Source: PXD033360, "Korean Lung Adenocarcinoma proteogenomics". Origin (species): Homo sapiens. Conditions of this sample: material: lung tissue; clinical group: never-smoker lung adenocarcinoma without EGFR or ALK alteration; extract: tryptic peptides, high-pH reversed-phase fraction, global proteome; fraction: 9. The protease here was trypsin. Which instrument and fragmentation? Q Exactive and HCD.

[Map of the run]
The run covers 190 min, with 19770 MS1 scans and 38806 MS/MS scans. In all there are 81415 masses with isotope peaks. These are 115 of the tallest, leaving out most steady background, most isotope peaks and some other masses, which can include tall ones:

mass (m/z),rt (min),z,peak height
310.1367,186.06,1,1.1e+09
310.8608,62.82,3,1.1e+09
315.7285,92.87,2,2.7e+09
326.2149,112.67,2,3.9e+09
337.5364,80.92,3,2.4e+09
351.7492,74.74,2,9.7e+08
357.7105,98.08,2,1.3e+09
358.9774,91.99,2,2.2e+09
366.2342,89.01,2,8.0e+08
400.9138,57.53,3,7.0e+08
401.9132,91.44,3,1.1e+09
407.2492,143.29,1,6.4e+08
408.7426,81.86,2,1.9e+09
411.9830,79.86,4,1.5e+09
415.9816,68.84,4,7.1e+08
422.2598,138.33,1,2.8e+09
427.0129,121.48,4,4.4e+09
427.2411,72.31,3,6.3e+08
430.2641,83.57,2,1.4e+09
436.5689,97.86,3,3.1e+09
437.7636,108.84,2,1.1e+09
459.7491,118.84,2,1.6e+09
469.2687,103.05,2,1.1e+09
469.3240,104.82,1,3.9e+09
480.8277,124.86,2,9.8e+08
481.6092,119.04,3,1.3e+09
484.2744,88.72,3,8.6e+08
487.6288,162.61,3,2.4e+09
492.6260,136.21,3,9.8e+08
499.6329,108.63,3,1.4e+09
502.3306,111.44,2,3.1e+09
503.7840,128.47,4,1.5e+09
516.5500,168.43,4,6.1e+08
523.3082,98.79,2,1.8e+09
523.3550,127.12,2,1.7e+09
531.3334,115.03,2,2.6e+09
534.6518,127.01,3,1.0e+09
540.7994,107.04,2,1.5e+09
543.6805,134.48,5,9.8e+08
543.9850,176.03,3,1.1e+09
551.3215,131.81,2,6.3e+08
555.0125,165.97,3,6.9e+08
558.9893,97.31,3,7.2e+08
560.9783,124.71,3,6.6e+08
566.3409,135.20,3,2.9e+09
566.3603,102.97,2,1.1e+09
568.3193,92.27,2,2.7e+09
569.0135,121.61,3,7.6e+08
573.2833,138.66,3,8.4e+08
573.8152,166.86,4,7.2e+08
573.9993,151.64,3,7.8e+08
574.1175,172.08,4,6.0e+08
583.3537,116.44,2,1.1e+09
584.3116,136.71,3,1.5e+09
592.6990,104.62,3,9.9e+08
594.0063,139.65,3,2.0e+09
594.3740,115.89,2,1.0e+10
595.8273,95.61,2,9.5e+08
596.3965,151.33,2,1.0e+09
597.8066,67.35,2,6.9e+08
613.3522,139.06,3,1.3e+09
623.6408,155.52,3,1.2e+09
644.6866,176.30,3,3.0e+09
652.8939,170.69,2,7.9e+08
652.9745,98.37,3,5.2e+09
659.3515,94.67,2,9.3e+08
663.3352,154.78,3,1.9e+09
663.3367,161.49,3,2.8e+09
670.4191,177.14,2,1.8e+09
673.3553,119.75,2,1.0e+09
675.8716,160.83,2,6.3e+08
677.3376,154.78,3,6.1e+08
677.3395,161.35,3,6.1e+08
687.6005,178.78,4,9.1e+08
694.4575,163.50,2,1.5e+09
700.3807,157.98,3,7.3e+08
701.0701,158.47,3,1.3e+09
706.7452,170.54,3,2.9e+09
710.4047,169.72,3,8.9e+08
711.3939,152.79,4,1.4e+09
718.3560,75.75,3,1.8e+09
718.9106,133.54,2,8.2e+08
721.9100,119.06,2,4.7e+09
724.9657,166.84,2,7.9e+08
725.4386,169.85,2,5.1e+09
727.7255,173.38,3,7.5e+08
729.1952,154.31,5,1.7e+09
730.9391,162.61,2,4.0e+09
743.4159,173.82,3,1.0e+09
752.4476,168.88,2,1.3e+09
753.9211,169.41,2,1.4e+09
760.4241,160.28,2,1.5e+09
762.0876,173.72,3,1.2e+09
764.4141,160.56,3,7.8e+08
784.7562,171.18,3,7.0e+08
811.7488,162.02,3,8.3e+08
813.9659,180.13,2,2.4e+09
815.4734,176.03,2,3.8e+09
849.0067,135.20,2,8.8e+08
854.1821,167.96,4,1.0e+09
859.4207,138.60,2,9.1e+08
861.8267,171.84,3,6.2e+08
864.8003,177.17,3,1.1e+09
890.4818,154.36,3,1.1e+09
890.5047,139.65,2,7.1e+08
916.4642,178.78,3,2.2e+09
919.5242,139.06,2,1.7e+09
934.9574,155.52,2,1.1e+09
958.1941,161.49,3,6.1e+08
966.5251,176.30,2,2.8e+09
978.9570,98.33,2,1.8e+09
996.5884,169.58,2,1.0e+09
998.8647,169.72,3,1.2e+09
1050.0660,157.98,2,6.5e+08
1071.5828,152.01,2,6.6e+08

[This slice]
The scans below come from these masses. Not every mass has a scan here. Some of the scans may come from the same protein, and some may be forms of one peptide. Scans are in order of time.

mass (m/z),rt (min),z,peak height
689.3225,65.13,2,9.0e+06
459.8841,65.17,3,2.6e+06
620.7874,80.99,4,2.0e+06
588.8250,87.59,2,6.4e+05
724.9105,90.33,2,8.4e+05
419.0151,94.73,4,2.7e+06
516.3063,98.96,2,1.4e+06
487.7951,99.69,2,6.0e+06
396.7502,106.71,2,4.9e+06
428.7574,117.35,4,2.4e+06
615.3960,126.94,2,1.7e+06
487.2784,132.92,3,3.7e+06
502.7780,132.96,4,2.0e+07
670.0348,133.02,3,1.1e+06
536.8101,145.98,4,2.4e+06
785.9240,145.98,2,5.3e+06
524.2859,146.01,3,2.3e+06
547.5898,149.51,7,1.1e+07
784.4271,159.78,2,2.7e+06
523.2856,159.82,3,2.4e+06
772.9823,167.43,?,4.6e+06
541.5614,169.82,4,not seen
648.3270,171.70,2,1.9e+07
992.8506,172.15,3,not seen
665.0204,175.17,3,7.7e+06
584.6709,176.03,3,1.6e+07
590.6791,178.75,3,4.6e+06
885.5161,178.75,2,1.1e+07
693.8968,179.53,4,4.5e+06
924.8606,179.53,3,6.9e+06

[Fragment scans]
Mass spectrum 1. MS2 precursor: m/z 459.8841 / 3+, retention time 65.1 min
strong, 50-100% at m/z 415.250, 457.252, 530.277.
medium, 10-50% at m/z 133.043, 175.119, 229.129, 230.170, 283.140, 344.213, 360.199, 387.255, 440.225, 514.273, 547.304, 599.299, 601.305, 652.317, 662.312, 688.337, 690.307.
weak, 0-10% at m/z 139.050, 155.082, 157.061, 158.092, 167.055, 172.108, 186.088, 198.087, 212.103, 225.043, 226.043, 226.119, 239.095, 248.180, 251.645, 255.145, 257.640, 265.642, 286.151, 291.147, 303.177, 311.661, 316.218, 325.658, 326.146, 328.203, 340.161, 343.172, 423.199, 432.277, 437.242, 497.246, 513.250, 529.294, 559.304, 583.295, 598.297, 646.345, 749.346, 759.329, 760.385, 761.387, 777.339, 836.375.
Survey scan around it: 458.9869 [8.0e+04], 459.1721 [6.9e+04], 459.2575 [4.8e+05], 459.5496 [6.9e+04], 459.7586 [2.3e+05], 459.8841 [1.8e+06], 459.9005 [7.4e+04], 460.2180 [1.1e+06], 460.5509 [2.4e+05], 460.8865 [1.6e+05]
Top candidate: [TMT6plex]-NADC[Carbamidomethyl]SSGPGQR [almost certain]
Marked peaks: {"175.119": "y1+", "303.177": "y2+", "360.199": "y3+", "457.252": "y4+", "229.129": "y4++", "514.273": "y5+", "257.640": "y5++", "601.305": "y6+", "688.337": "y7+", "344.213": "b1+", "415.250": "b2+", "530.277": "b3+", "690.307": "b4+", "777.339": "b5+", "158.092": "y1-NH3+", "286.151": "y2-NH3+", "343.172": "y3-NH3+", "440.225": "y4-NH3+", "497.246": "y5-NH3+", "583.295": "y6-H2O+", "513.250": "b3-NH3+", "759.329": "b5-H2O+", "316.218": "a1+", "387.255": "a2+", "662.312": "a4+", "749.346": "a5+", "155.082": "GP internal", "186.088": "GQ internal", "212.103": "GPG internal", "283.140": "PGQ internal", "340.161": "GPGQ internal", "133.043": "imm. C(cam)", "230.170": "tag ion"}

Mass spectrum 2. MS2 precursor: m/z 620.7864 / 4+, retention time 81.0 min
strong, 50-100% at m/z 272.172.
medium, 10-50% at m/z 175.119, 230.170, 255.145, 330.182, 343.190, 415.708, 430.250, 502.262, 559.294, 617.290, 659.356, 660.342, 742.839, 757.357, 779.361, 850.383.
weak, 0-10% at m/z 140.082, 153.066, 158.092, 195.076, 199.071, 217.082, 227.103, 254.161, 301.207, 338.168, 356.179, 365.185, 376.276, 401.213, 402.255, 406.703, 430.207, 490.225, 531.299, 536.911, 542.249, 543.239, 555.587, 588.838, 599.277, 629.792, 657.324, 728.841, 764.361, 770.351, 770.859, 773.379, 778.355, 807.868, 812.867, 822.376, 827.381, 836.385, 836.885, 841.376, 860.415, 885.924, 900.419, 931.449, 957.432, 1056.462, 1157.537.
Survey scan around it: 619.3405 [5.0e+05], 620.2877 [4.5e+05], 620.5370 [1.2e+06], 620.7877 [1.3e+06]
Top candidate: [TMT6plex]-AEEM[Oxidation]DTEDRPEASGVDTEPR as its M+1 isotope [almost certain]
Marked peaks: {"175.119": "y1+", "272.172": "y2+", "401.213": "y3+", "502.262": "y4+", "617.290": "y5+", "773.379": "y7+", "860.415": "y8+", "931.449": "y9+", "1157.537": "y11+", "657.324": "y12++", "779.361": "y14++", "301.207": "b1+", "430.250": "b2+", "559.294": "b3+", "158.092": "y1-NH3+", "254.161": "y2-H2O+", "255.145": "y2-NH3+", "599.277": "y5-H2O+", "770.351": "y14-H2O++", "757.357": "b5-CH4SO+", "402.255": "a2+", "531.299": "a3+", "199.071": "DT-H2O internal", "217.082": "DT internal", "227.103": "PE internal", "230.170": "tag ion", "770.859": "y14-H2O++ isotope"}

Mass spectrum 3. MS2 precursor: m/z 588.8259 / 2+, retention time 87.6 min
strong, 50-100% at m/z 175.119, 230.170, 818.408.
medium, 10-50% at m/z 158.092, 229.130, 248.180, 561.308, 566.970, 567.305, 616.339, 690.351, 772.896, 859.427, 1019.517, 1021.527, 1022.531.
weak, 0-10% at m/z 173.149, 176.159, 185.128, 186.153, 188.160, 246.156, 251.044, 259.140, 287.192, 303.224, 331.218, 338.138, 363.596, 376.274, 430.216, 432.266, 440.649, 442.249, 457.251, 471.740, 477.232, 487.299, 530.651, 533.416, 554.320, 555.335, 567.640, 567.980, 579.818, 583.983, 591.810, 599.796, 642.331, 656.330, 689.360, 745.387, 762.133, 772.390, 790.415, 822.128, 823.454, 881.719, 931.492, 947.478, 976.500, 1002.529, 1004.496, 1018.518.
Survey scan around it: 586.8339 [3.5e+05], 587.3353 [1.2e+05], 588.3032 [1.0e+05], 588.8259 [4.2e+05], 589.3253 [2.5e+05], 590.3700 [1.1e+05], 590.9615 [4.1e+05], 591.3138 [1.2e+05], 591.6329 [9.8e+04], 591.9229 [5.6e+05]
Top candidate: [TMT6plex]-TTQ[Deamidated]EQLAR [almost certain]
Marked peaks: {"175.119": "y1+", "246.156": "y2+", "487.299": "y4+", "616.339": "y5+", "745.387": "y6+", "331.218": "b1+", "432.266": "b2+", "561.308": "b3+", "690.351": "b4+", "818.408": "b5+", "931.492": "b6+", "1002.529": "b7+", "158.092": "y1-NH3+", "229.130": "y2-NH3+", "303.224": "a1+", "790.415": "a5+", "579.818": "precursor-H2O++", "230.170": "tag ion"}

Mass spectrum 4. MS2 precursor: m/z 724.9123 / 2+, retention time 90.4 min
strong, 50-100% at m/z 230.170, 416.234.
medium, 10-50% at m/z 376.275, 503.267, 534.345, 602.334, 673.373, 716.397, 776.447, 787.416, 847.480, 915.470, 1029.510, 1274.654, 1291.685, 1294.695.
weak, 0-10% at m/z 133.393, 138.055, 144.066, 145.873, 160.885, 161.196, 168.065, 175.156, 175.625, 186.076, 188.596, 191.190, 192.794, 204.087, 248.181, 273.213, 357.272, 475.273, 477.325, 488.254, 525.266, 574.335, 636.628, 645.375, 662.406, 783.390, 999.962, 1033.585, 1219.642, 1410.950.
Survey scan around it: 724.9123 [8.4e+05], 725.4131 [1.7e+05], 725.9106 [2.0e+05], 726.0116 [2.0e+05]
Top candidate: [TMT6plex]-ADSVANQGTK[TMT6plex] [almost certain]
Marked peaks: {"376.275": "y1+", "477.325": "y2+", "534.345": "y3+", "662.406": "y4+", "776.447": "y5+", "847.480": "y6+", "1033.585": "y8+", "416.234": "b2+", "503.267": "b3+", "602.334": "b4+", "673.373": "b5+", "787.416": "b6+", "915.470": "b7+", "645.375": "y4-NH3+", "273.213": "a1+", "475.273": "a3+", "716.397": "precursor-NH3++", "230.170": "tag ion"}

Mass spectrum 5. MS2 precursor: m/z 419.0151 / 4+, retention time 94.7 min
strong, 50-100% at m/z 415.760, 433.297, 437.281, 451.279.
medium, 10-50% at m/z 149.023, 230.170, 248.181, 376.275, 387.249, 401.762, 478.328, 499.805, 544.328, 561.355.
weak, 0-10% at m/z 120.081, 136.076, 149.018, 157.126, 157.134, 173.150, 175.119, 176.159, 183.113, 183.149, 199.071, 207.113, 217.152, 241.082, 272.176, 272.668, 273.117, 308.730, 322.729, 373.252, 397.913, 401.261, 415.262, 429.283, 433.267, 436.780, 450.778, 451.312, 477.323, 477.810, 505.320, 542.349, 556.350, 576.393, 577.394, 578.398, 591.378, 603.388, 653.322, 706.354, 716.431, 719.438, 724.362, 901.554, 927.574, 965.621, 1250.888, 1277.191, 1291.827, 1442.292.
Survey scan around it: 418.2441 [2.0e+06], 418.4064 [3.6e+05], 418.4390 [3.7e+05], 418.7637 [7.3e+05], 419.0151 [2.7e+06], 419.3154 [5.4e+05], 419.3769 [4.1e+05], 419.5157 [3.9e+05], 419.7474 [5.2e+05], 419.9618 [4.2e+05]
Top candidate: [TMT6plex]-K[TMT6plex]GEGAPIQGK[TMT6plex] as its M+1 isotope [almost certain]
Marked peaks: {"376.275": "y1+", "433.297": "y2+", "217.152": "y2++", "561.355": "y3+", "322.729": "b2++", "387.249": "b3++", "415.760": "b4++", "901.554": "b5+", "451.279": "b5++", "499.805": "b6++", "556.350": "b7++", "544.328": "y3-NH3+", "272.668": "y3-NH3++", "230.170": "tag ion"}

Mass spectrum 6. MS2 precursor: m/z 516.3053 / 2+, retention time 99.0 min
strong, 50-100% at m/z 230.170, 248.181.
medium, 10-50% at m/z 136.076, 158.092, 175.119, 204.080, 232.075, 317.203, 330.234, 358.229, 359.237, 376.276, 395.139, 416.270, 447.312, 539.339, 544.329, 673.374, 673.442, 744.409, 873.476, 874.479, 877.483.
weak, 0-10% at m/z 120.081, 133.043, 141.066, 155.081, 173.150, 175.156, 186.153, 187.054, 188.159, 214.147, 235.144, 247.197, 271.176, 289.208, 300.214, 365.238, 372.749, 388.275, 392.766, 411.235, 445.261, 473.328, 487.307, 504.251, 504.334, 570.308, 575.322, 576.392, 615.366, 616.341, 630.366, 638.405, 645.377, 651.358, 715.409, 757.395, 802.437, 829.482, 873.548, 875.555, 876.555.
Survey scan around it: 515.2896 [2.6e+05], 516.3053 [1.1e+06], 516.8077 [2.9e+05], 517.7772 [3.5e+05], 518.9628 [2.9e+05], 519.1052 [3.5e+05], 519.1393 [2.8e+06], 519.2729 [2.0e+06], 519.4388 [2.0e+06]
Top candidate: [TMT6plex]-SVQEALR [highly likely]
Marked peaks: {"175.119": "y1+", "359.237": "y3+", "616.341": "y5+", "715.409": "y6+", "317.203": "b1+", "416.270": "b2+", "544.329": "b3+", "673.374": "b4+", "744.409": "b5+", "158.092": "y1-NH3+", "271.176": "y2-NH3+", "289.208": "a1+", "388.275": "a2+", "645.377": "a4+", "230.170": "tag ion"}

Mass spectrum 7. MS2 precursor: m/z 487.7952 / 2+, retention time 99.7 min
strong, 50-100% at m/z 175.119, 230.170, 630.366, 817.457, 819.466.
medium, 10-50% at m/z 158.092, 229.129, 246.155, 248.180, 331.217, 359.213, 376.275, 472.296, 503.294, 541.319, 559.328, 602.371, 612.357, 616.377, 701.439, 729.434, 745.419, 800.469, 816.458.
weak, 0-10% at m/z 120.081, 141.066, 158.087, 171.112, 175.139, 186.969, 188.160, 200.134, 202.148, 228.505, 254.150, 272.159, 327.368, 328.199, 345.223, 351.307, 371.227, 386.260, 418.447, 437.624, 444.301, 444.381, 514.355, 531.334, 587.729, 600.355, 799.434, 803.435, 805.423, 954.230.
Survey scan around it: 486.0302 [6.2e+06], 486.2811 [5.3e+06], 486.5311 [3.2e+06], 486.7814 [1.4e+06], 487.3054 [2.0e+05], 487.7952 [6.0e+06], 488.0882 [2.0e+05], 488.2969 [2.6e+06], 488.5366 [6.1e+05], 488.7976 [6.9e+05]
Top candidate: [TMT6plex]-ELSAVAR [almost certain]
Marked peaks: {"175.119": "y1+", "246.155": "y2+", "345.223": "y3+", "503.294": "y5+", "616.377": "y6+", "359.213": "b1+", "472.296": "b2+", "559.328": "b3+", "630.366": "b4+", "729.434": "b5+", "800.469": "b6+", "158.092": "y1-NH3+", "229.129": "y2-NH3+", "328.199": "y3-NH3+", "541.319": "b3-H2O+", "612.357": "b4-H2O+", "331.217": "a1+", "444.301": "a2+", "531.334": "a3+", "602.371": "a4+", "701.439": "a5+", "171.112": "AV internal", "254.150": "LSA-H2O internal", "272.159": "LSA internal", "371.227": "LSAV internal", "230.170": "tag ion"}

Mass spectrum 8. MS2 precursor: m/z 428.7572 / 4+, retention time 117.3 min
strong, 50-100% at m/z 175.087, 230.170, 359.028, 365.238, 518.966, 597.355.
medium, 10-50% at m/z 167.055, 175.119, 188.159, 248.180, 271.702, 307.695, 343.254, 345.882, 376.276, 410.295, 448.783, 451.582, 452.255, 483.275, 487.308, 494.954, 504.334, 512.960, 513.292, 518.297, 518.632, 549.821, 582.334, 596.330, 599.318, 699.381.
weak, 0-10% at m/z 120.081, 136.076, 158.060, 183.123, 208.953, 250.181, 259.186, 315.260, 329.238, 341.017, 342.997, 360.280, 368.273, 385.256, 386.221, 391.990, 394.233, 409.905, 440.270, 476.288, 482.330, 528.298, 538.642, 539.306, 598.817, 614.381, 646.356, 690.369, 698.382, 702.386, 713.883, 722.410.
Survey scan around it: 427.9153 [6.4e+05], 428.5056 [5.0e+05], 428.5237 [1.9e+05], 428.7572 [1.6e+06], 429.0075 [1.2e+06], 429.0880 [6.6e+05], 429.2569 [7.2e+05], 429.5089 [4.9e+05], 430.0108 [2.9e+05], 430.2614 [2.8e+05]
Top candidate: unassigned

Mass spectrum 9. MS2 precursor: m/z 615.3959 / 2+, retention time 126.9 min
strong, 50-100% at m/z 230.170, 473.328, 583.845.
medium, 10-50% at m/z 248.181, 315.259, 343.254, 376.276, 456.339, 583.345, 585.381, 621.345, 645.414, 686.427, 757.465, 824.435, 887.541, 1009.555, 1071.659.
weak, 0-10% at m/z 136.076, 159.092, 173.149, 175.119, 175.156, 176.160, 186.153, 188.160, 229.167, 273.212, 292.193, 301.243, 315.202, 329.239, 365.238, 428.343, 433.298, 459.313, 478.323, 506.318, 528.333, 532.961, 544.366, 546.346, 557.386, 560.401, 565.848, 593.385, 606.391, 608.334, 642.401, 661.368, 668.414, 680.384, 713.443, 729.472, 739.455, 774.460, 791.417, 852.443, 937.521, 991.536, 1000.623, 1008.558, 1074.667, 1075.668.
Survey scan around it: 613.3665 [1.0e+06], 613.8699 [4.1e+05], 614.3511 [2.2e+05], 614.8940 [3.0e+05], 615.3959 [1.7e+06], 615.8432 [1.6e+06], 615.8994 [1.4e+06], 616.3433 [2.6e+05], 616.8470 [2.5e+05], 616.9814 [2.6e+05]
Top candidate: [TMT6plex]-ILETAPK[TMT6plex] [almost certain]
Marked peaks: {"376.276": "y1+", "473.328": "y2+", "544.366": "y3+", "645.414": "y4+", "774.460": "y5+", "887.541": "y6+", "343.254": "b1+", "456.339": "b2+", "585.381": "b3+", "686.427": "b4+", "757.465": "b5+", "668.414": "b4-H2O+", "739.455": "b5-H2O+", "315.259": "a1+", "428.343": "a2+", "557.386": "a3+", "729.472": "a5+", "606.391": "precursor-H2O++", "230.170": "tag ion"}

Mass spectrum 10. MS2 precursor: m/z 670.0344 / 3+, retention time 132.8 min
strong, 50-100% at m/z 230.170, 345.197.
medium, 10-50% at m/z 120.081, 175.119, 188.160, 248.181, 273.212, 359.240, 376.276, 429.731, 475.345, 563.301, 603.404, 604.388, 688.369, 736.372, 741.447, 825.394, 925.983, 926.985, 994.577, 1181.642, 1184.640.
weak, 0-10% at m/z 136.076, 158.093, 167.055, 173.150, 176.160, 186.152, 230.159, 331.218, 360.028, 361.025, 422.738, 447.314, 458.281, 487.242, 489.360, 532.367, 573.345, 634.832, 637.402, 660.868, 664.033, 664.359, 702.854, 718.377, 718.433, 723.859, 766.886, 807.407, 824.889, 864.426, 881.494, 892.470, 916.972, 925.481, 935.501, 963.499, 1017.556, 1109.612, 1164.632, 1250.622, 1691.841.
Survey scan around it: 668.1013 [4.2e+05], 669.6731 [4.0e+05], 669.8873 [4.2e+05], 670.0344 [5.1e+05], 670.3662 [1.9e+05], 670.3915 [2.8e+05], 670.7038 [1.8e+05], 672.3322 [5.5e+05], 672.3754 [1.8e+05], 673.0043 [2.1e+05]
Top candidate: [TMT6plex]-TLEDRFFEHEVK[TMT6plex] [almost certain]
Marked peaks: {"376.276": "y1+", "475.345": "y2+", "604.388": "y3+", "741.447": "y4+", "1017.556": "y6+", "1164.632": "y7+", "660.868": "y8++", "718.377": "y9++", "331.218": "b1+", "573.345": "b3+", "688.369": "b4+", "422.738": "b5++", "702.854": "b9++", "1250.622": "b8-NH3+", "664.033": "precursor-H2O+++", "664.359": "precursor-NH3+++", "120.081": "imm. F", "230.170": "tag ion"}

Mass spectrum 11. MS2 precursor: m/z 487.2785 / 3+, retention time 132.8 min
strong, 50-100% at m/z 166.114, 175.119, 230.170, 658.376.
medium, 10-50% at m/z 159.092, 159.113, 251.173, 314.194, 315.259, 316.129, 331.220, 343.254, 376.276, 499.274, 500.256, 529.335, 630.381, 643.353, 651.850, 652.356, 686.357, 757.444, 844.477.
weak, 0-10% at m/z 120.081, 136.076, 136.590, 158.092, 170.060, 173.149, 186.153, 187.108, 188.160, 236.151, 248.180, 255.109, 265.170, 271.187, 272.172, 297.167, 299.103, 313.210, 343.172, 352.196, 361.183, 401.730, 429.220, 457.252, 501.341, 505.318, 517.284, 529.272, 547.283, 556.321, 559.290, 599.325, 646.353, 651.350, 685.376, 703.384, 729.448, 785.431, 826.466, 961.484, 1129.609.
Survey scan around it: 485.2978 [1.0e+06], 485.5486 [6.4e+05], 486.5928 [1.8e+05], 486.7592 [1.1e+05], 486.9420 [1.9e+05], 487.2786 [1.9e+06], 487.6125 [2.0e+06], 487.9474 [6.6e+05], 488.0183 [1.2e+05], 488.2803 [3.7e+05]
Top candidate: [TMT6plex]-LWEVSVADRR [almost certain]
Marked peaks: {"175.119": "y1+", "331.220": "y2+", "166.114": "y2++", "517.284": "y4+", "703.384": "y6+", "352.196": "y6++", "401.730": "y7++", "559.290": "y9++", "343.254": "b1+", "529.335": "b2+", "658.376": "b3+", "757.444": "b4+", "844.477": "b5+", "1129.609": "b8+", "643.353": "b9++", "158.092": "y1-NH3+", "313.210": "y2-H2O+", "314.194": "y2-NH3+", "429.220": "y3-NH3+", "499.274": "y4-H2O+", "500.256": "y4-NH3+", "599.325": "y5-NH3+", "685.376": "y6-H2O+", "686.357": "y6-NH3+", "785.431": "y7-NH3+", "826.466": "b5-H2O+", "315.259": "a1+", "501.341": "a2+", "630.381": "a3+", "729.448": "a4+", "159.113": "VS-CO internal", "187.108": "VS internal", "316.129": "WE internal", "343.172": "ADR internal", "159.092": "imm. W", "230.170": "tag ion"}

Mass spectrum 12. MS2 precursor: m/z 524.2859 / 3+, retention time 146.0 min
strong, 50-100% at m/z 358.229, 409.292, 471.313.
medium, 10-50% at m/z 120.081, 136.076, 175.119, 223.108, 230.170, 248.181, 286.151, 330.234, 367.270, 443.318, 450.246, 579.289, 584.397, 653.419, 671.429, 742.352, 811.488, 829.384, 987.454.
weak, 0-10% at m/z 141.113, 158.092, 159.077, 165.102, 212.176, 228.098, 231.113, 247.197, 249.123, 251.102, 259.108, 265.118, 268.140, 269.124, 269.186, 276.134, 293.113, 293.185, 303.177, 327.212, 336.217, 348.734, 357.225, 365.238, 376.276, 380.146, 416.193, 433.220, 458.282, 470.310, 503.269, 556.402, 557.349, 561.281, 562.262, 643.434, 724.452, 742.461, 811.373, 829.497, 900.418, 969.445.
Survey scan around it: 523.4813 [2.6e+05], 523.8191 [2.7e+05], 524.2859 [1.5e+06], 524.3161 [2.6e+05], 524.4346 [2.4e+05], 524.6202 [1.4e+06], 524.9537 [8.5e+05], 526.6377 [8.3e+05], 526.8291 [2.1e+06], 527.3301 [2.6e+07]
Top candidate: [TMT6plex]-QLLSASYEFQR [almost certain]
Marked peaks: {"175.119": "y1+", "303.177": "y2+", "450.246": "y3+", "579.289": "y4+", "742.352": "y5+", "829.384": "y6+", "900.418": "y7+", "987.454": "y8+", "358.229": "b1+", "471.313": "b2+", "584.397": "b3+", "671.429": "b4+", "742.461": "b5+", "829.497": "b6+", "158.092": "y1-NH3+", "286.151": "y2-NH3+", "433.220": "y3-NH3+", "561.281": "y4-H2O+", "562.262": "y4-NH3+", "811.373": "y6-H2O+", "969.445": "y8-H2O+", "653.419": "b4-H2O+", "724.452": "b5-H2O+", "811.488": "b6-H2O+", "330.234": "a1+", "443.318": "a2+", "556.402": "a3+", "643.434": "a4+", "159.077": "SA internal", "223.108": "SY-CO internal", "251.102": "SY internal", "265.118": "YE-CO internal", "276.134": "FQ internal", "293.113": "YE internal", "380.146": "SYE internal", "120.081": "imm. F", "136.076": "imm. Y", "230.170": "tag ion"}

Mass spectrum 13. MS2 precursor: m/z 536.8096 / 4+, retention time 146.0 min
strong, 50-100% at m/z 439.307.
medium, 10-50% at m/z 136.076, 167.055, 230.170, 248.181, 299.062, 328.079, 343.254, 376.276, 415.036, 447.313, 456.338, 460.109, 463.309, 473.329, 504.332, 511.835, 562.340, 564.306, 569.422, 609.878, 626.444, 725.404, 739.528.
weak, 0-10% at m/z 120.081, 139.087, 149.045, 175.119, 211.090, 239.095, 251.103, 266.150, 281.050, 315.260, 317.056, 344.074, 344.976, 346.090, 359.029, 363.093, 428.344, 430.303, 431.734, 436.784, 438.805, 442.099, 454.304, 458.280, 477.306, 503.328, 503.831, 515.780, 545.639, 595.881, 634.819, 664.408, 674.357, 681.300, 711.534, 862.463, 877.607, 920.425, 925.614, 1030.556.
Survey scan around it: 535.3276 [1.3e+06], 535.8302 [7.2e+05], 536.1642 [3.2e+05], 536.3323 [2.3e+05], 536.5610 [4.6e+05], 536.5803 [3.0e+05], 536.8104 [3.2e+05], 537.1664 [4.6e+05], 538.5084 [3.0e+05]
Top candidate: [TMT6plex]-LILGLM[Oxidation]MPPAHYDAK[TMT6plex] [about even] or [TMT6plex]-LILGLMM[Oxidation]PPAHYDAK[TMT6plex] [about even]
Marked peaks under the best match: {"376.276": "y1+", "447.313": "y2+", "562.340": "y3+", "725.404": "y4+", "862.463": "y5+", "431.734": "y5++", "1030.556": "y7+", "515.780": "y7++", "564.306": "y8++", "343.254": "b1+", "456.338": "b2+", "569.422": "b3+", "626.444": "b4+", "739.528": "b5+", "315.260": "a1+", "428.344": "a2+", "711.534": "a5+", "266.150": "PPA internal", "681.300": "PPAHYD internal", "136.076": "imm. Y", "230.170": "tag ion"}

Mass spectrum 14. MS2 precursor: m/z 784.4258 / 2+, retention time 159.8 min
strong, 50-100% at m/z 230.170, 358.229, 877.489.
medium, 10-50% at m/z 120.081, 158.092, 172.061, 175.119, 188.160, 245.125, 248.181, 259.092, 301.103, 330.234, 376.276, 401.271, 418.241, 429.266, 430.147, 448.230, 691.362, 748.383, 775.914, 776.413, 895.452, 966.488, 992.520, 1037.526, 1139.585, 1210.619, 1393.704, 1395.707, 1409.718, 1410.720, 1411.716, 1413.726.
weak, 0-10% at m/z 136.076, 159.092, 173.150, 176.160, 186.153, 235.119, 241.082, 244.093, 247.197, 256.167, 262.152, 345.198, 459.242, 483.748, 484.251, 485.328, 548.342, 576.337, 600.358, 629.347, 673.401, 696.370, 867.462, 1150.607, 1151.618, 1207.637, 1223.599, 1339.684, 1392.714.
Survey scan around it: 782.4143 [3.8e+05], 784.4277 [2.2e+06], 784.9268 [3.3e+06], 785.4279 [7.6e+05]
Top candidate: [TMT6plex]-QAFDGFAALGVSR [almost certain]
Marked peaks: {"175.119": "y1+", "262.152": "y2+", "418.241": "y4+", "673.401": "y7+", "877.489": "y9+", "992.520": "y10+", "1139.585": "y11+", "1210.619": "y12+", "358.229": "b1+", "429.266": "b2+", "576.337": "b3+", "691.362": "b4+", "748.383": "b5+", "895.452": "b6+", "966.488": "b7+", "1037.526": "b8+", "1150.607": "b9+", "1207.637": "b10+", "158.092": "y1-NH3+", "245.125": "y2-NH3+", "330.234": "a1+", "401.271": "a2+", "548.342": "a3+", "867.462": "a6+", "775.914": "precursor-NH3++", "256.167": "AAL internal", "120.081": "imm. F", "230.170": "tag ion", "776.413": "precursor-NH3++ isotope"}

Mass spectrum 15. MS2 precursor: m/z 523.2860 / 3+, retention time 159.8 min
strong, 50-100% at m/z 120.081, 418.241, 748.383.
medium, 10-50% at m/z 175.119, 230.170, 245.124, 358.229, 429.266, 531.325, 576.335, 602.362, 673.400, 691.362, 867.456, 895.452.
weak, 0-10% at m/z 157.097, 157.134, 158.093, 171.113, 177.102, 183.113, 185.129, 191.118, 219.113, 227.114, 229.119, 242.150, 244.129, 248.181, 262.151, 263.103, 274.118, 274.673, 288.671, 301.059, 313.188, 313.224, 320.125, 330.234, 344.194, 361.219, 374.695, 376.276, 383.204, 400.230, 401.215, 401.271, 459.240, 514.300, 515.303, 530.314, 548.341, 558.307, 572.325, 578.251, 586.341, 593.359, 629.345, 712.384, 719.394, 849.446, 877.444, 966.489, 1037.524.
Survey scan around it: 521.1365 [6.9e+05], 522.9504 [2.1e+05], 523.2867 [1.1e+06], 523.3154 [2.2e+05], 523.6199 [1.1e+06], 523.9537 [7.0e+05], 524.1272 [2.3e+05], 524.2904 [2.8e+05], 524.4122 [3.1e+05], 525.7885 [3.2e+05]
Same neutral mass as scan 14, at another charge and at about the same time. The peaks in common include scan 14's b5+, b6+, b7+, b8+, y1+, y2+, y4+ and y7+.
Top candidate: [TMT6plex]-QAFDGFAALGVSR [almost certain]
Marked peaks: {"175.119": "y1+", "262.151": "y2+", "361.219": "y3+", "418.241": "y4+", "531.325": "y5+", "602.362": "y6+", "673.400": "y7+", "358.229": "b1+", "429.266": "b2+", "576.335": "b3+", "691.362": "b4+", "748.383": "b5+", "895.452": "b6+", "966.489": "b7+", "1037.524": "b8+", "158.093": "y1-NH3+", "245.124": "y2-NH3+", "344.194": "y3-NH3+", "400.230": "y4-H2O+", "401.215": "y4-NH3+", "514.300": "y5-NH3+", "877.444": "b6-H2O+", "330.234": "a1+", "401.271": "a2+", "548.341": "a3+", "867.456": "a6+", "157.097": "GV internal", "157.134": "AL-CO internal", "171.113": "LG internal", "185.129": "AL internal", "191.118": "AF-CO internal", "219.113": "AF internal", "242.150": "ALG internal", "244.129": "GVS internal", "263.103": "FD internal", "313.188": "AALG internal", "320.125": "FDG internal", "120.081": "imm. F", "230.170": "tag ion"}

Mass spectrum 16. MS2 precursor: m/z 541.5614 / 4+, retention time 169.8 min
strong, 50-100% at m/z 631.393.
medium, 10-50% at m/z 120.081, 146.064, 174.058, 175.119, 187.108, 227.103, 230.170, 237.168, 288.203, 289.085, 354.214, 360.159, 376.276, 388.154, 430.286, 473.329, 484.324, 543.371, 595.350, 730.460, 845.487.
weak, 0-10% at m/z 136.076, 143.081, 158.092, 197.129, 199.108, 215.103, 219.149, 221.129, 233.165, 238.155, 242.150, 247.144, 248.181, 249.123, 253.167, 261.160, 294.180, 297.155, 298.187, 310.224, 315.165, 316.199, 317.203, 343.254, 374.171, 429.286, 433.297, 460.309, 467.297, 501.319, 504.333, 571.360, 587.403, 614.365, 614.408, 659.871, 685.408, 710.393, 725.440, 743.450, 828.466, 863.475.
Top candidate: [TMT6plex]-SILAETEGMLRDLQK[TMT6plex] as its M+1 isotope [highly likely]
Marked peaks: {"376.276": "y1+", "504.333": "y2+", "501.319": "y6++", "595.350": "y8++", "659.871": "y9++", "710.393": "y10++", "317.203": "b1+", "430.286": "b2+", "543.371": "b3+", "614.408": "b4+", "743.450": "b5+", "725.440": "b5-H2O+", "230.170": "tag ion"}

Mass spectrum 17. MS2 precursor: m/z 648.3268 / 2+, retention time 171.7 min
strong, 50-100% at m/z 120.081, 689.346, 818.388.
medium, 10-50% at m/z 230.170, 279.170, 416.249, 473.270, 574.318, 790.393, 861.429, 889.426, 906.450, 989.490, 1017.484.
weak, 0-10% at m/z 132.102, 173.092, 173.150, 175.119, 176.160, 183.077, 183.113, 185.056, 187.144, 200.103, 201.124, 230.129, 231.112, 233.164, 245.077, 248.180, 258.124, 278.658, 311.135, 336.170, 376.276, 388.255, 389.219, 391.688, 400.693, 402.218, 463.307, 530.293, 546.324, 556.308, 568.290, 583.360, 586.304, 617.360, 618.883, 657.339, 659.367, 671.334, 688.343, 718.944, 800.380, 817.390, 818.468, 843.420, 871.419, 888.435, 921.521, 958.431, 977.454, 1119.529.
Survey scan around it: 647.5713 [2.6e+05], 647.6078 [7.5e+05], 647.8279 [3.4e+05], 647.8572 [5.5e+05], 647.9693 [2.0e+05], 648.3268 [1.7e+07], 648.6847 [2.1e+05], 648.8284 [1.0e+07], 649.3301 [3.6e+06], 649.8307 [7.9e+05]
Top candidate: [TMT6plex]-WGTDEAQFI [almost certain]
Marked peaks: {"132.102": "y1+", "279.170": "y2+", "416.249": "b1+", "473.270": "b2+", "574.318": "b3+", "689.346": "b4+", "818.388": "b5+", "889.426": "b6+", "1017.484": "b7+", "389.219": "y3-H2O+", "556.308": "b3-H2O+", "671.334": "b4-H2O+", "800.380": "b5-H2O+", "871.419": "b6-H2O+", "388.255": "a1+", "546.324": "a3+", "790.393": "a5+", "861.429": "a6+", "989.490": "a7+", "200.103": "AQ internal", "245.077": "DE internal", "120.081": "imm. F", "230.170": "tag ion"}

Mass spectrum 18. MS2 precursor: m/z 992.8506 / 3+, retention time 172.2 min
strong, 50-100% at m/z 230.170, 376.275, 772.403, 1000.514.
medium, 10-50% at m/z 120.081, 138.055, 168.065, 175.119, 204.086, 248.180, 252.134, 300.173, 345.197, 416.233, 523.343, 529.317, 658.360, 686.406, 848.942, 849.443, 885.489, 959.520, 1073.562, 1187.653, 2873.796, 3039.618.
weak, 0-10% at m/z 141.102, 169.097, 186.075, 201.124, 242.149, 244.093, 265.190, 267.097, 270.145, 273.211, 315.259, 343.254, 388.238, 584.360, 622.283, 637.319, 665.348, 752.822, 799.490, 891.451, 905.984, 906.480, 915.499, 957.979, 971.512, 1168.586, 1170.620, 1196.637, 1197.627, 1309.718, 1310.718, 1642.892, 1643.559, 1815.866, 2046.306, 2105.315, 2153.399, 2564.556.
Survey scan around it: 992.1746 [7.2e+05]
Top candidate: [TMT6plex]-DALENIDPATQMM[Oxidation]ILNC[Carbamidomethyl]IYFK[TMT6plex] as its M+2 isotope [about even] or [TMT6plex]-DALENIDPATQM[Oxidation]MILNC[Carbamidomethyl]IYFK[TMT6plex] as its M+2 isotope [about even]
Marked peaks under the best match: {"376.275": "y1+", "523.343": "y2+", "686.406": "y3+", "799.490": "y4+", "959.520": "y5+", "1073.562": "y6+", "345.197": "b1+", "416.233": "b2+", "529.317": "b3+", "658.360": "b4+", "772.403": "b5+", "885.489": "b6+", "1000.514": "b7+", "388.238": "a2+", "141.102": "PA-CO internal", "169.097": "PA internal", "244.093": "EN internal", "252.134": "PAT-H2O internal", "270.145": "PAT internal", "120.081": "imm. F", "230.170": "tag ion"}

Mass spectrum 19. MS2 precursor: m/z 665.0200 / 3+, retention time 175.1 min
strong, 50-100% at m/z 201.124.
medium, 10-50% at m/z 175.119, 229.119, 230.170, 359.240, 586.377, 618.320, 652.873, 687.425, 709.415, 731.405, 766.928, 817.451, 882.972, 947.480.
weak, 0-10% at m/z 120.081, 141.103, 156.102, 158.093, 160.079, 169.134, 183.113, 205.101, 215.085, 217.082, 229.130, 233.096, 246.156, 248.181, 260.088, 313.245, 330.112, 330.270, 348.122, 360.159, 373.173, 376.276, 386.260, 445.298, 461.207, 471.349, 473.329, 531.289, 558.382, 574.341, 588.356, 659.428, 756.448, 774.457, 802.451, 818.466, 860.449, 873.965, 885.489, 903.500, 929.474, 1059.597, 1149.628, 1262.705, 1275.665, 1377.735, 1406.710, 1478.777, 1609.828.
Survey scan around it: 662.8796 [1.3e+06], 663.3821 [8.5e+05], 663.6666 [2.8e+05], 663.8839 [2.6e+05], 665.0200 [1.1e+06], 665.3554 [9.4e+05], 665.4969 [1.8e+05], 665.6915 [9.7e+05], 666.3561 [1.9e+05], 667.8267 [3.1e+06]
Top candidate: DLMTDLK[TMT6plex]SEISGDLAR [almost certain]
Marked peaks: {"175.119": "y1+", "246.156": "y2+", "359.240": "y3+", "531.289": "y5+", "618.320": "y6+", "731.405": "y7+", "860.449": "y8+", "947.480": "y9+", "652.873": "y10++", "709.415": "y11++", "766.928": "y12++", "817.451": "y13++", "882.972": "y14++", "229.119": "b2+", "360.159": "b3+", "461.207": "b4+", "158.093": "y1-NH3+", "229.130": "y2-NH3+", "929.474": "y9-H2O+", "873.965": "y14-H2O++", "201.124": "a2+", "205.101": "MT-CO internal", "215.085": "MT-H2O internal", "217.082": "TD internal", "233.096": "MT internal", "260.088": "SGD internal", "330.112": "MTD-H2O internal", "348.122": "MTD internal", "373.173": "ISGD internal", "445.298": "K[TMT6plex]S internal", "471.349": "LK[TMT6plex] internal", "558.382": "LK[TMT6plex]S internal", "574.341": "K[TMT6plex]SE internal", "586.377": "DLK[TMT6plex] internal", "687.425": "TDLK[TMT6plex] internal", "230.170": "tag ion"}

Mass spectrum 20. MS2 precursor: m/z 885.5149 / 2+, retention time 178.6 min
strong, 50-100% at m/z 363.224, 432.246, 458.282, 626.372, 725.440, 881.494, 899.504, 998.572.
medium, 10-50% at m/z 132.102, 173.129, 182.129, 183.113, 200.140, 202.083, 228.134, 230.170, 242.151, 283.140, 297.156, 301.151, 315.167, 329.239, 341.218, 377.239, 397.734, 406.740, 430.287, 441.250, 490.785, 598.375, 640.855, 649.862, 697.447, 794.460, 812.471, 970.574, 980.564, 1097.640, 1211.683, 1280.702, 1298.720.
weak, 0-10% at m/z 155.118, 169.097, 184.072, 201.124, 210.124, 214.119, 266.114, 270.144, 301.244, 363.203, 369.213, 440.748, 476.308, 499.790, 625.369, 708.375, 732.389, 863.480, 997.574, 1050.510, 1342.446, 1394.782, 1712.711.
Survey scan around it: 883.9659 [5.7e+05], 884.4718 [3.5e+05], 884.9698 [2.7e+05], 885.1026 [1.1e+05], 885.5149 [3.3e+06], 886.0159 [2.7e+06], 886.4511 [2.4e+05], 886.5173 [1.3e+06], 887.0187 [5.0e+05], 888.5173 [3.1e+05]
Top candidate: [TMT6plex]-VEPAVSSVVNSIQVL [almost certain]
Marked peaks: {"132.102": "y1+", "329.239": "b1+", "458.282": "b2+", "626.372": "b4+", "725.440": "b5+", "812.471": "b6+", "899.504": "b7+", "998.572": "b8+", "1097.640": "b9+", "1211.683": "b10+", "1298.720": "b11+", "341.218": "y3-H2O+", "794.460": "b6-H2O+", "881.494": "b7-H2O+", "980.564": "b8-H2O+", "1280.702": "b11-H2O+", "1394.782": "b12-NH3+", "301.244": "a1+", "430.287": "a2+", "598.375": "a4+", "697.447": "a5+", "970.574": "a8+", "169.097": "PA internal", "173.129": "SI-CO internal", "183.113": "SI-H2O internal", "184.072": "NS-H2O internal", "200.140": "QV-CO internal", "201.124": "SI internal", "202.083": "NS internal", "214.119": "VN internal", "228.134": "QV internal", "242.151": "IQ internal", "283.140": "VNS-H2O internal", "297.156": "NSI-H2O internal", "301.151": "VNS internal", "315.167": "NSI internal", "230.170": "tag ion"}

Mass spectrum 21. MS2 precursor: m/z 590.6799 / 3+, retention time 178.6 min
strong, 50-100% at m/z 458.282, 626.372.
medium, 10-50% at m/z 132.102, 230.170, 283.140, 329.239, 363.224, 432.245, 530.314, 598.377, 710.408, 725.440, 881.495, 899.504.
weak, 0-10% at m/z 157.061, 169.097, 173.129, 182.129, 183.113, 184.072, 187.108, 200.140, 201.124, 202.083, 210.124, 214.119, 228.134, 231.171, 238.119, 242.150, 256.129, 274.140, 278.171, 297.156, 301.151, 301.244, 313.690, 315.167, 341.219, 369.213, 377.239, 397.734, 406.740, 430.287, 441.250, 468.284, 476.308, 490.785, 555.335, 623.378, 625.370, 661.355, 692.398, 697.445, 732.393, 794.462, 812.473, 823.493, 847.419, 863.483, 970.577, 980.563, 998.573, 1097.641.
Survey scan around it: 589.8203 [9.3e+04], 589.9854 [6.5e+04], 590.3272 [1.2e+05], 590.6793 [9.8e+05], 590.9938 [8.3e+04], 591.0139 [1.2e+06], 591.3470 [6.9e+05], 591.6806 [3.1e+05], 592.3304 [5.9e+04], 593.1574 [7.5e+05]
Same neutral mass as scan 20, at another charge and at about the same time. Shared peaks include scan 20's b2+, b4+, b5+, b6+, b7+, b8+, b9+ and y1+.
Top candidate: [TMT6plex]-VEPAVSSVVNSIQVL [almost certain]
Marked peaks: {"132.102": "y1+", "231.171": "y2+", "329.239": "b1+", "458.282": "b2+", "555.335": "b3+", "626.372": "b4+", "725.440": "b5+", "812.473": "b6+", "899.504": "b7+", "998.573": "b8+", "1097.641": "b9+", "341.219": "y3-H2O+", "794.462": "b6-H2O+", "881.495": "b7-H2O+", "980.563": "b8-H2O+", "301.244": "a1+", "430.287": "a2+", "598.377": "a4+", "697.445": "a5+", "970.577": "a8+", "169.097": "PA internal", "173.129": "SI-CO internal", "183.113": "SI-H2O internal", "184.072": "NS-H2O internal", "187.108": "VS internal", "200.140": "QV-CO internal", "201.124": "SI internal", "202.083": "NS internal", "214.119": "VN internal", "228.134": "QV internal", "242.150": "IQ internal", "256.129": "VSS-H2O internal", "274.140": "VSS internal", "283.140": "VNS-H2O internal", "297.156": "NSI-H2O internal", "301.151": "VNS internal", "315.167": "NSI internal", "230.170": "tag ion"}

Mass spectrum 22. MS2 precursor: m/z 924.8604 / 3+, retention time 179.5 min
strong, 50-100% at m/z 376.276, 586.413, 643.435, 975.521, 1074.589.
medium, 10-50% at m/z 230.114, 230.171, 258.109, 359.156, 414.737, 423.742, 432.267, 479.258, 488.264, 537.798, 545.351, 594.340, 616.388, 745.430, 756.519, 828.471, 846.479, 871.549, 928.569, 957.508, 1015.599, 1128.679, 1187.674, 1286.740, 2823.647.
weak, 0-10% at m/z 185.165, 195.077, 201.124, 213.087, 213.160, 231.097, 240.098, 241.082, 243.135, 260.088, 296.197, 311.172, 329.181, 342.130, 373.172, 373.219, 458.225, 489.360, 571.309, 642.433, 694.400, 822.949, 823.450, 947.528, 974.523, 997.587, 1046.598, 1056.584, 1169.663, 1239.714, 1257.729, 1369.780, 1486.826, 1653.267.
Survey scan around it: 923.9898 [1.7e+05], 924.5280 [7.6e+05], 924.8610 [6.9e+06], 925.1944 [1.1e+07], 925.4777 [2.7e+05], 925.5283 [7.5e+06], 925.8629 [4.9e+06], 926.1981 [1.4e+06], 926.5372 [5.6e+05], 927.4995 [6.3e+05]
Top candidate: [TMT6plex]-TTIAETEVLVTQEISGDLGPLK[TMT6plex] [almost certain]
Marked peaks: {"376.276": "y1+", "489.360": "y2+", "586.413": "y3+", "643.435": "y4+", "756.519": "y5+", "871.549": "y6+", "928.569": "y7+", "1015.599": "y8+", "1128.679": "y9+", "1257.729": "y10+", "1486.826": "y12+", "432.267": "b2+", "545.351": "b3+", "616.388": "b4+", "745.430": "b5+", "846.479": "b6+", "975.521": "b7+", "1074.589": "b8+", "1187.674": "b9+", "1286.740": "b10+", "997.587": "y8-H2O+", "1239.714": "y10-H2O+", "828.471": "b6-H2O+", "957.508": "b7-H2O+", "1056.584": "b8-H2O+", "1169.663": "b9-H2O+", "1369.780": "b11-H2O+", "947.528": "a7+", "1046.598": "a8+", "185.165": "VL-CO internal", "201.124": "VT internal", "213.087": "ET-H2O internal", "213.160": "VL internal", "230.114": "TQ internal", "231.097": "ET internal", "240.098": "QE-H2O internal", "243.135": "EI internal", "258.109": "QE internal", "260.088": "SGD internal", "311.172": "VTQ-H2O internal", "329.181": "VTQ internal", "359.156": "TQE internal", "373.172": "ISGD internal", "458.225": "VTQE internal", "230.171": "tag ion"}

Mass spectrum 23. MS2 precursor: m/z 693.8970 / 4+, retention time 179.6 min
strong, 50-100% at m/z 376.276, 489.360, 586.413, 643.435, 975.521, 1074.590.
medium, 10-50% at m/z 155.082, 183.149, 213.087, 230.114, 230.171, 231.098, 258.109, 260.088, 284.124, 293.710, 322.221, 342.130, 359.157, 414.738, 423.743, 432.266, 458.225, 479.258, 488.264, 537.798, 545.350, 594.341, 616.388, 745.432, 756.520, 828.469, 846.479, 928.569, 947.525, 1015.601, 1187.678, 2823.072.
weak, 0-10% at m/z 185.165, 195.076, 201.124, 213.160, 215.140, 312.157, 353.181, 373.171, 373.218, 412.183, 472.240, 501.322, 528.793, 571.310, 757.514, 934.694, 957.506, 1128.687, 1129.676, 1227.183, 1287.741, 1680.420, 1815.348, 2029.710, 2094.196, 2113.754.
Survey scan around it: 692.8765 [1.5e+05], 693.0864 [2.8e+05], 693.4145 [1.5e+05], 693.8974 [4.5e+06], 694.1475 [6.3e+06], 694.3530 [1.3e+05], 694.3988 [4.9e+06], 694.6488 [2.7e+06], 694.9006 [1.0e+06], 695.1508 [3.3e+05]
The same neutral mass as scan 22, at another charge and at about the same time. Shared peaks include that scan's y1+, y2+, y3+, y4+, y5+, y7+, y8+ and y9+.
Top candidate: [TMT6plex]-TTIAETEVLVTQEISGDLGPLK[TMT6plex] [almost certain]
Marked peaks: {"376.276": "y1+", "489.360": "y2+", "586.413": "y3+", "293.710": "y3++", "643.435": "y4+", "322.221": "y4++", "756.520": "y5+", "928.569": "y7+", "1015.601": "y8+", "1128.687": "y9+", "432.266": "b2+", "545.350": "b3+", "616.388": "b4+", "745.432": "b5+", "846.479": "b6+", "975.521": "b7+", "1074.590": "b8+", "1187.678": "b9+", "828.469": "b6-H2O+", "957.506": "b7-H2O+", "947.525": "a7+", "155.082": "GP internal", "185.165": "VL-CO internal", "201.124": "VT internal", "213.087": "ET-H2O internal", "213.160": "VL internal", "215.140": "TI internal", "230.114": "TQ internal", "231.098": "ET internal", "258.109": "QE internal", "260.088": "SGD internal", "359.157": "TQE internal", "373.171": "ISGD internal", "458.225": "VTQE internal", "472.240": "TQEI internal", "230.171": "tag ion"}

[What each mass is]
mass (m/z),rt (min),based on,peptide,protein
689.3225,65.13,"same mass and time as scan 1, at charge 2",[TMT6plex]-NADC[Carbamidomethyl]SSGPGQR,NTPCR
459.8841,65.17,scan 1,[TMT6plex]-NADC[Carbamidomethyl]SSGPGQR,NTPCR
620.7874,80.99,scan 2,[TMT6plex]-AEEM[Oxidation]DTEDRPEASGVDTEPR as its M+1 isotope,EHBP1L1
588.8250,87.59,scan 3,[TMT6plex]-TTQ[Deamidated]EQLAR,RRBP1
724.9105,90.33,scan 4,[TMT6plex]-ADSVANQGTK[TMT6plex],RRBP1
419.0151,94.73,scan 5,[TMT6plex]-K[TMT6plex]GEGAPIQGK[TMT6plex] as its M+1 isotope,RRBP1
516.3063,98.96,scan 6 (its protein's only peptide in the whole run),[TMT6plex]-SVQEALR,KHK (rests on one peptide)
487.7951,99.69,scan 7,[TMT6plex]-ELSAVAR,ANXA6
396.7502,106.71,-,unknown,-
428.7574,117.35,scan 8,unknown,-
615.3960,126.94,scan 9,[TMT6plex]-ILETAPK[TMT6plex],RRBP1
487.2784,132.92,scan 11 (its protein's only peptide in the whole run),[TMT6plex]-LWEVSVADRR,NKIRAS2 (rests on one peptide)
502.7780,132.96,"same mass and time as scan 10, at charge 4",[TMT6plex]-TLEDRFFEHEVK[TMT6plex],ATP6V0D1
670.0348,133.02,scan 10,[TMT6plex]-TLEDRFFEHEVK[TMT6plex],ATP6V0D1
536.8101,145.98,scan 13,[TMT6plex]-LILGLM[Oxidation]MPPAHYDAK[TMT6plex] (site uncertain),ANXA6
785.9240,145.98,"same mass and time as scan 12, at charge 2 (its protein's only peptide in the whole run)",[TMT6plex]-QLLSASYEFQR,MAIP1 (rests on one peptide)
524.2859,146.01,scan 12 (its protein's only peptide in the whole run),[TMT6plex]-QLLSASYEFQR,MAIP1 (rests on one peptide)
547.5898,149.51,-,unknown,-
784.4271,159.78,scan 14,[TMT6plex]-QAFDGFAALGVSR,EHBP1L1
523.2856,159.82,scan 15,[TMT6plex]-QAFDGFAALGVSR,EHBP1L1
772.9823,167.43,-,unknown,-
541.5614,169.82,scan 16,[TMT6plex]-SILAETEGMLRDLQK[TMT6plex] as its M+1 isotope,RRBP1
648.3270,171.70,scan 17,[TMT6plex]-WGTDEAQFI,ANXA6
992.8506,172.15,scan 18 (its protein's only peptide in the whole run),[TMT6plex]-DALENIDPATQMM[Oxidation]ILNC[Carbamidomethyl]IYFK[TMT6plex] as its M+2 isotope (site uncertain),SERPIND1 (rests on one peptide)
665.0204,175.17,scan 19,DLMTDLK[TMT6plex]SEISGDLAR,ANXA6
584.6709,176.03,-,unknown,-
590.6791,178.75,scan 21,[TMT6plex]-VEPAVSSVVNSIQVL,RRBP1
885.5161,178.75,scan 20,[TMT6plex]-VEPAVSSVVNSIQVL,RRBP1
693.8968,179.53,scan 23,[TMT6plex]-TTIAETEVLVTQEISGDLGPLK[TMT6plex],EHBP1L1
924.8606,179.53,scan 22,[TMT6plex]-TTIAETEVLVTQEISGDLGPLK[TMT6plex],EHBP1L1

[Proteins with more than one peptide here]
- Scans 2, 14, 15, 22 and 23: 3 peptides of EH domain-binding protein 1-like protein 1 (EHBP1L1, Q8N3D4). These scans cover residues 378-397, 668-689 and 1100-1112 of its 1523 residues.
- Scans 3, 4, 5, 9, 16, 20 and 21: 6 peptides of Ribosome-binding protein 1 (RRBP1, Q9P2E9). These scans cover residues 149-163, 169-175, 539-548, 550-559, 1133-1147 and 1376-1383 of its 1410 residues.
- Scans 7, 13, 17 and 19: 4 peptides of Annexin A6 (ANXA6, P08133). These scans cover residues 192-200, 344-350 and 412-442 of its 673 residues.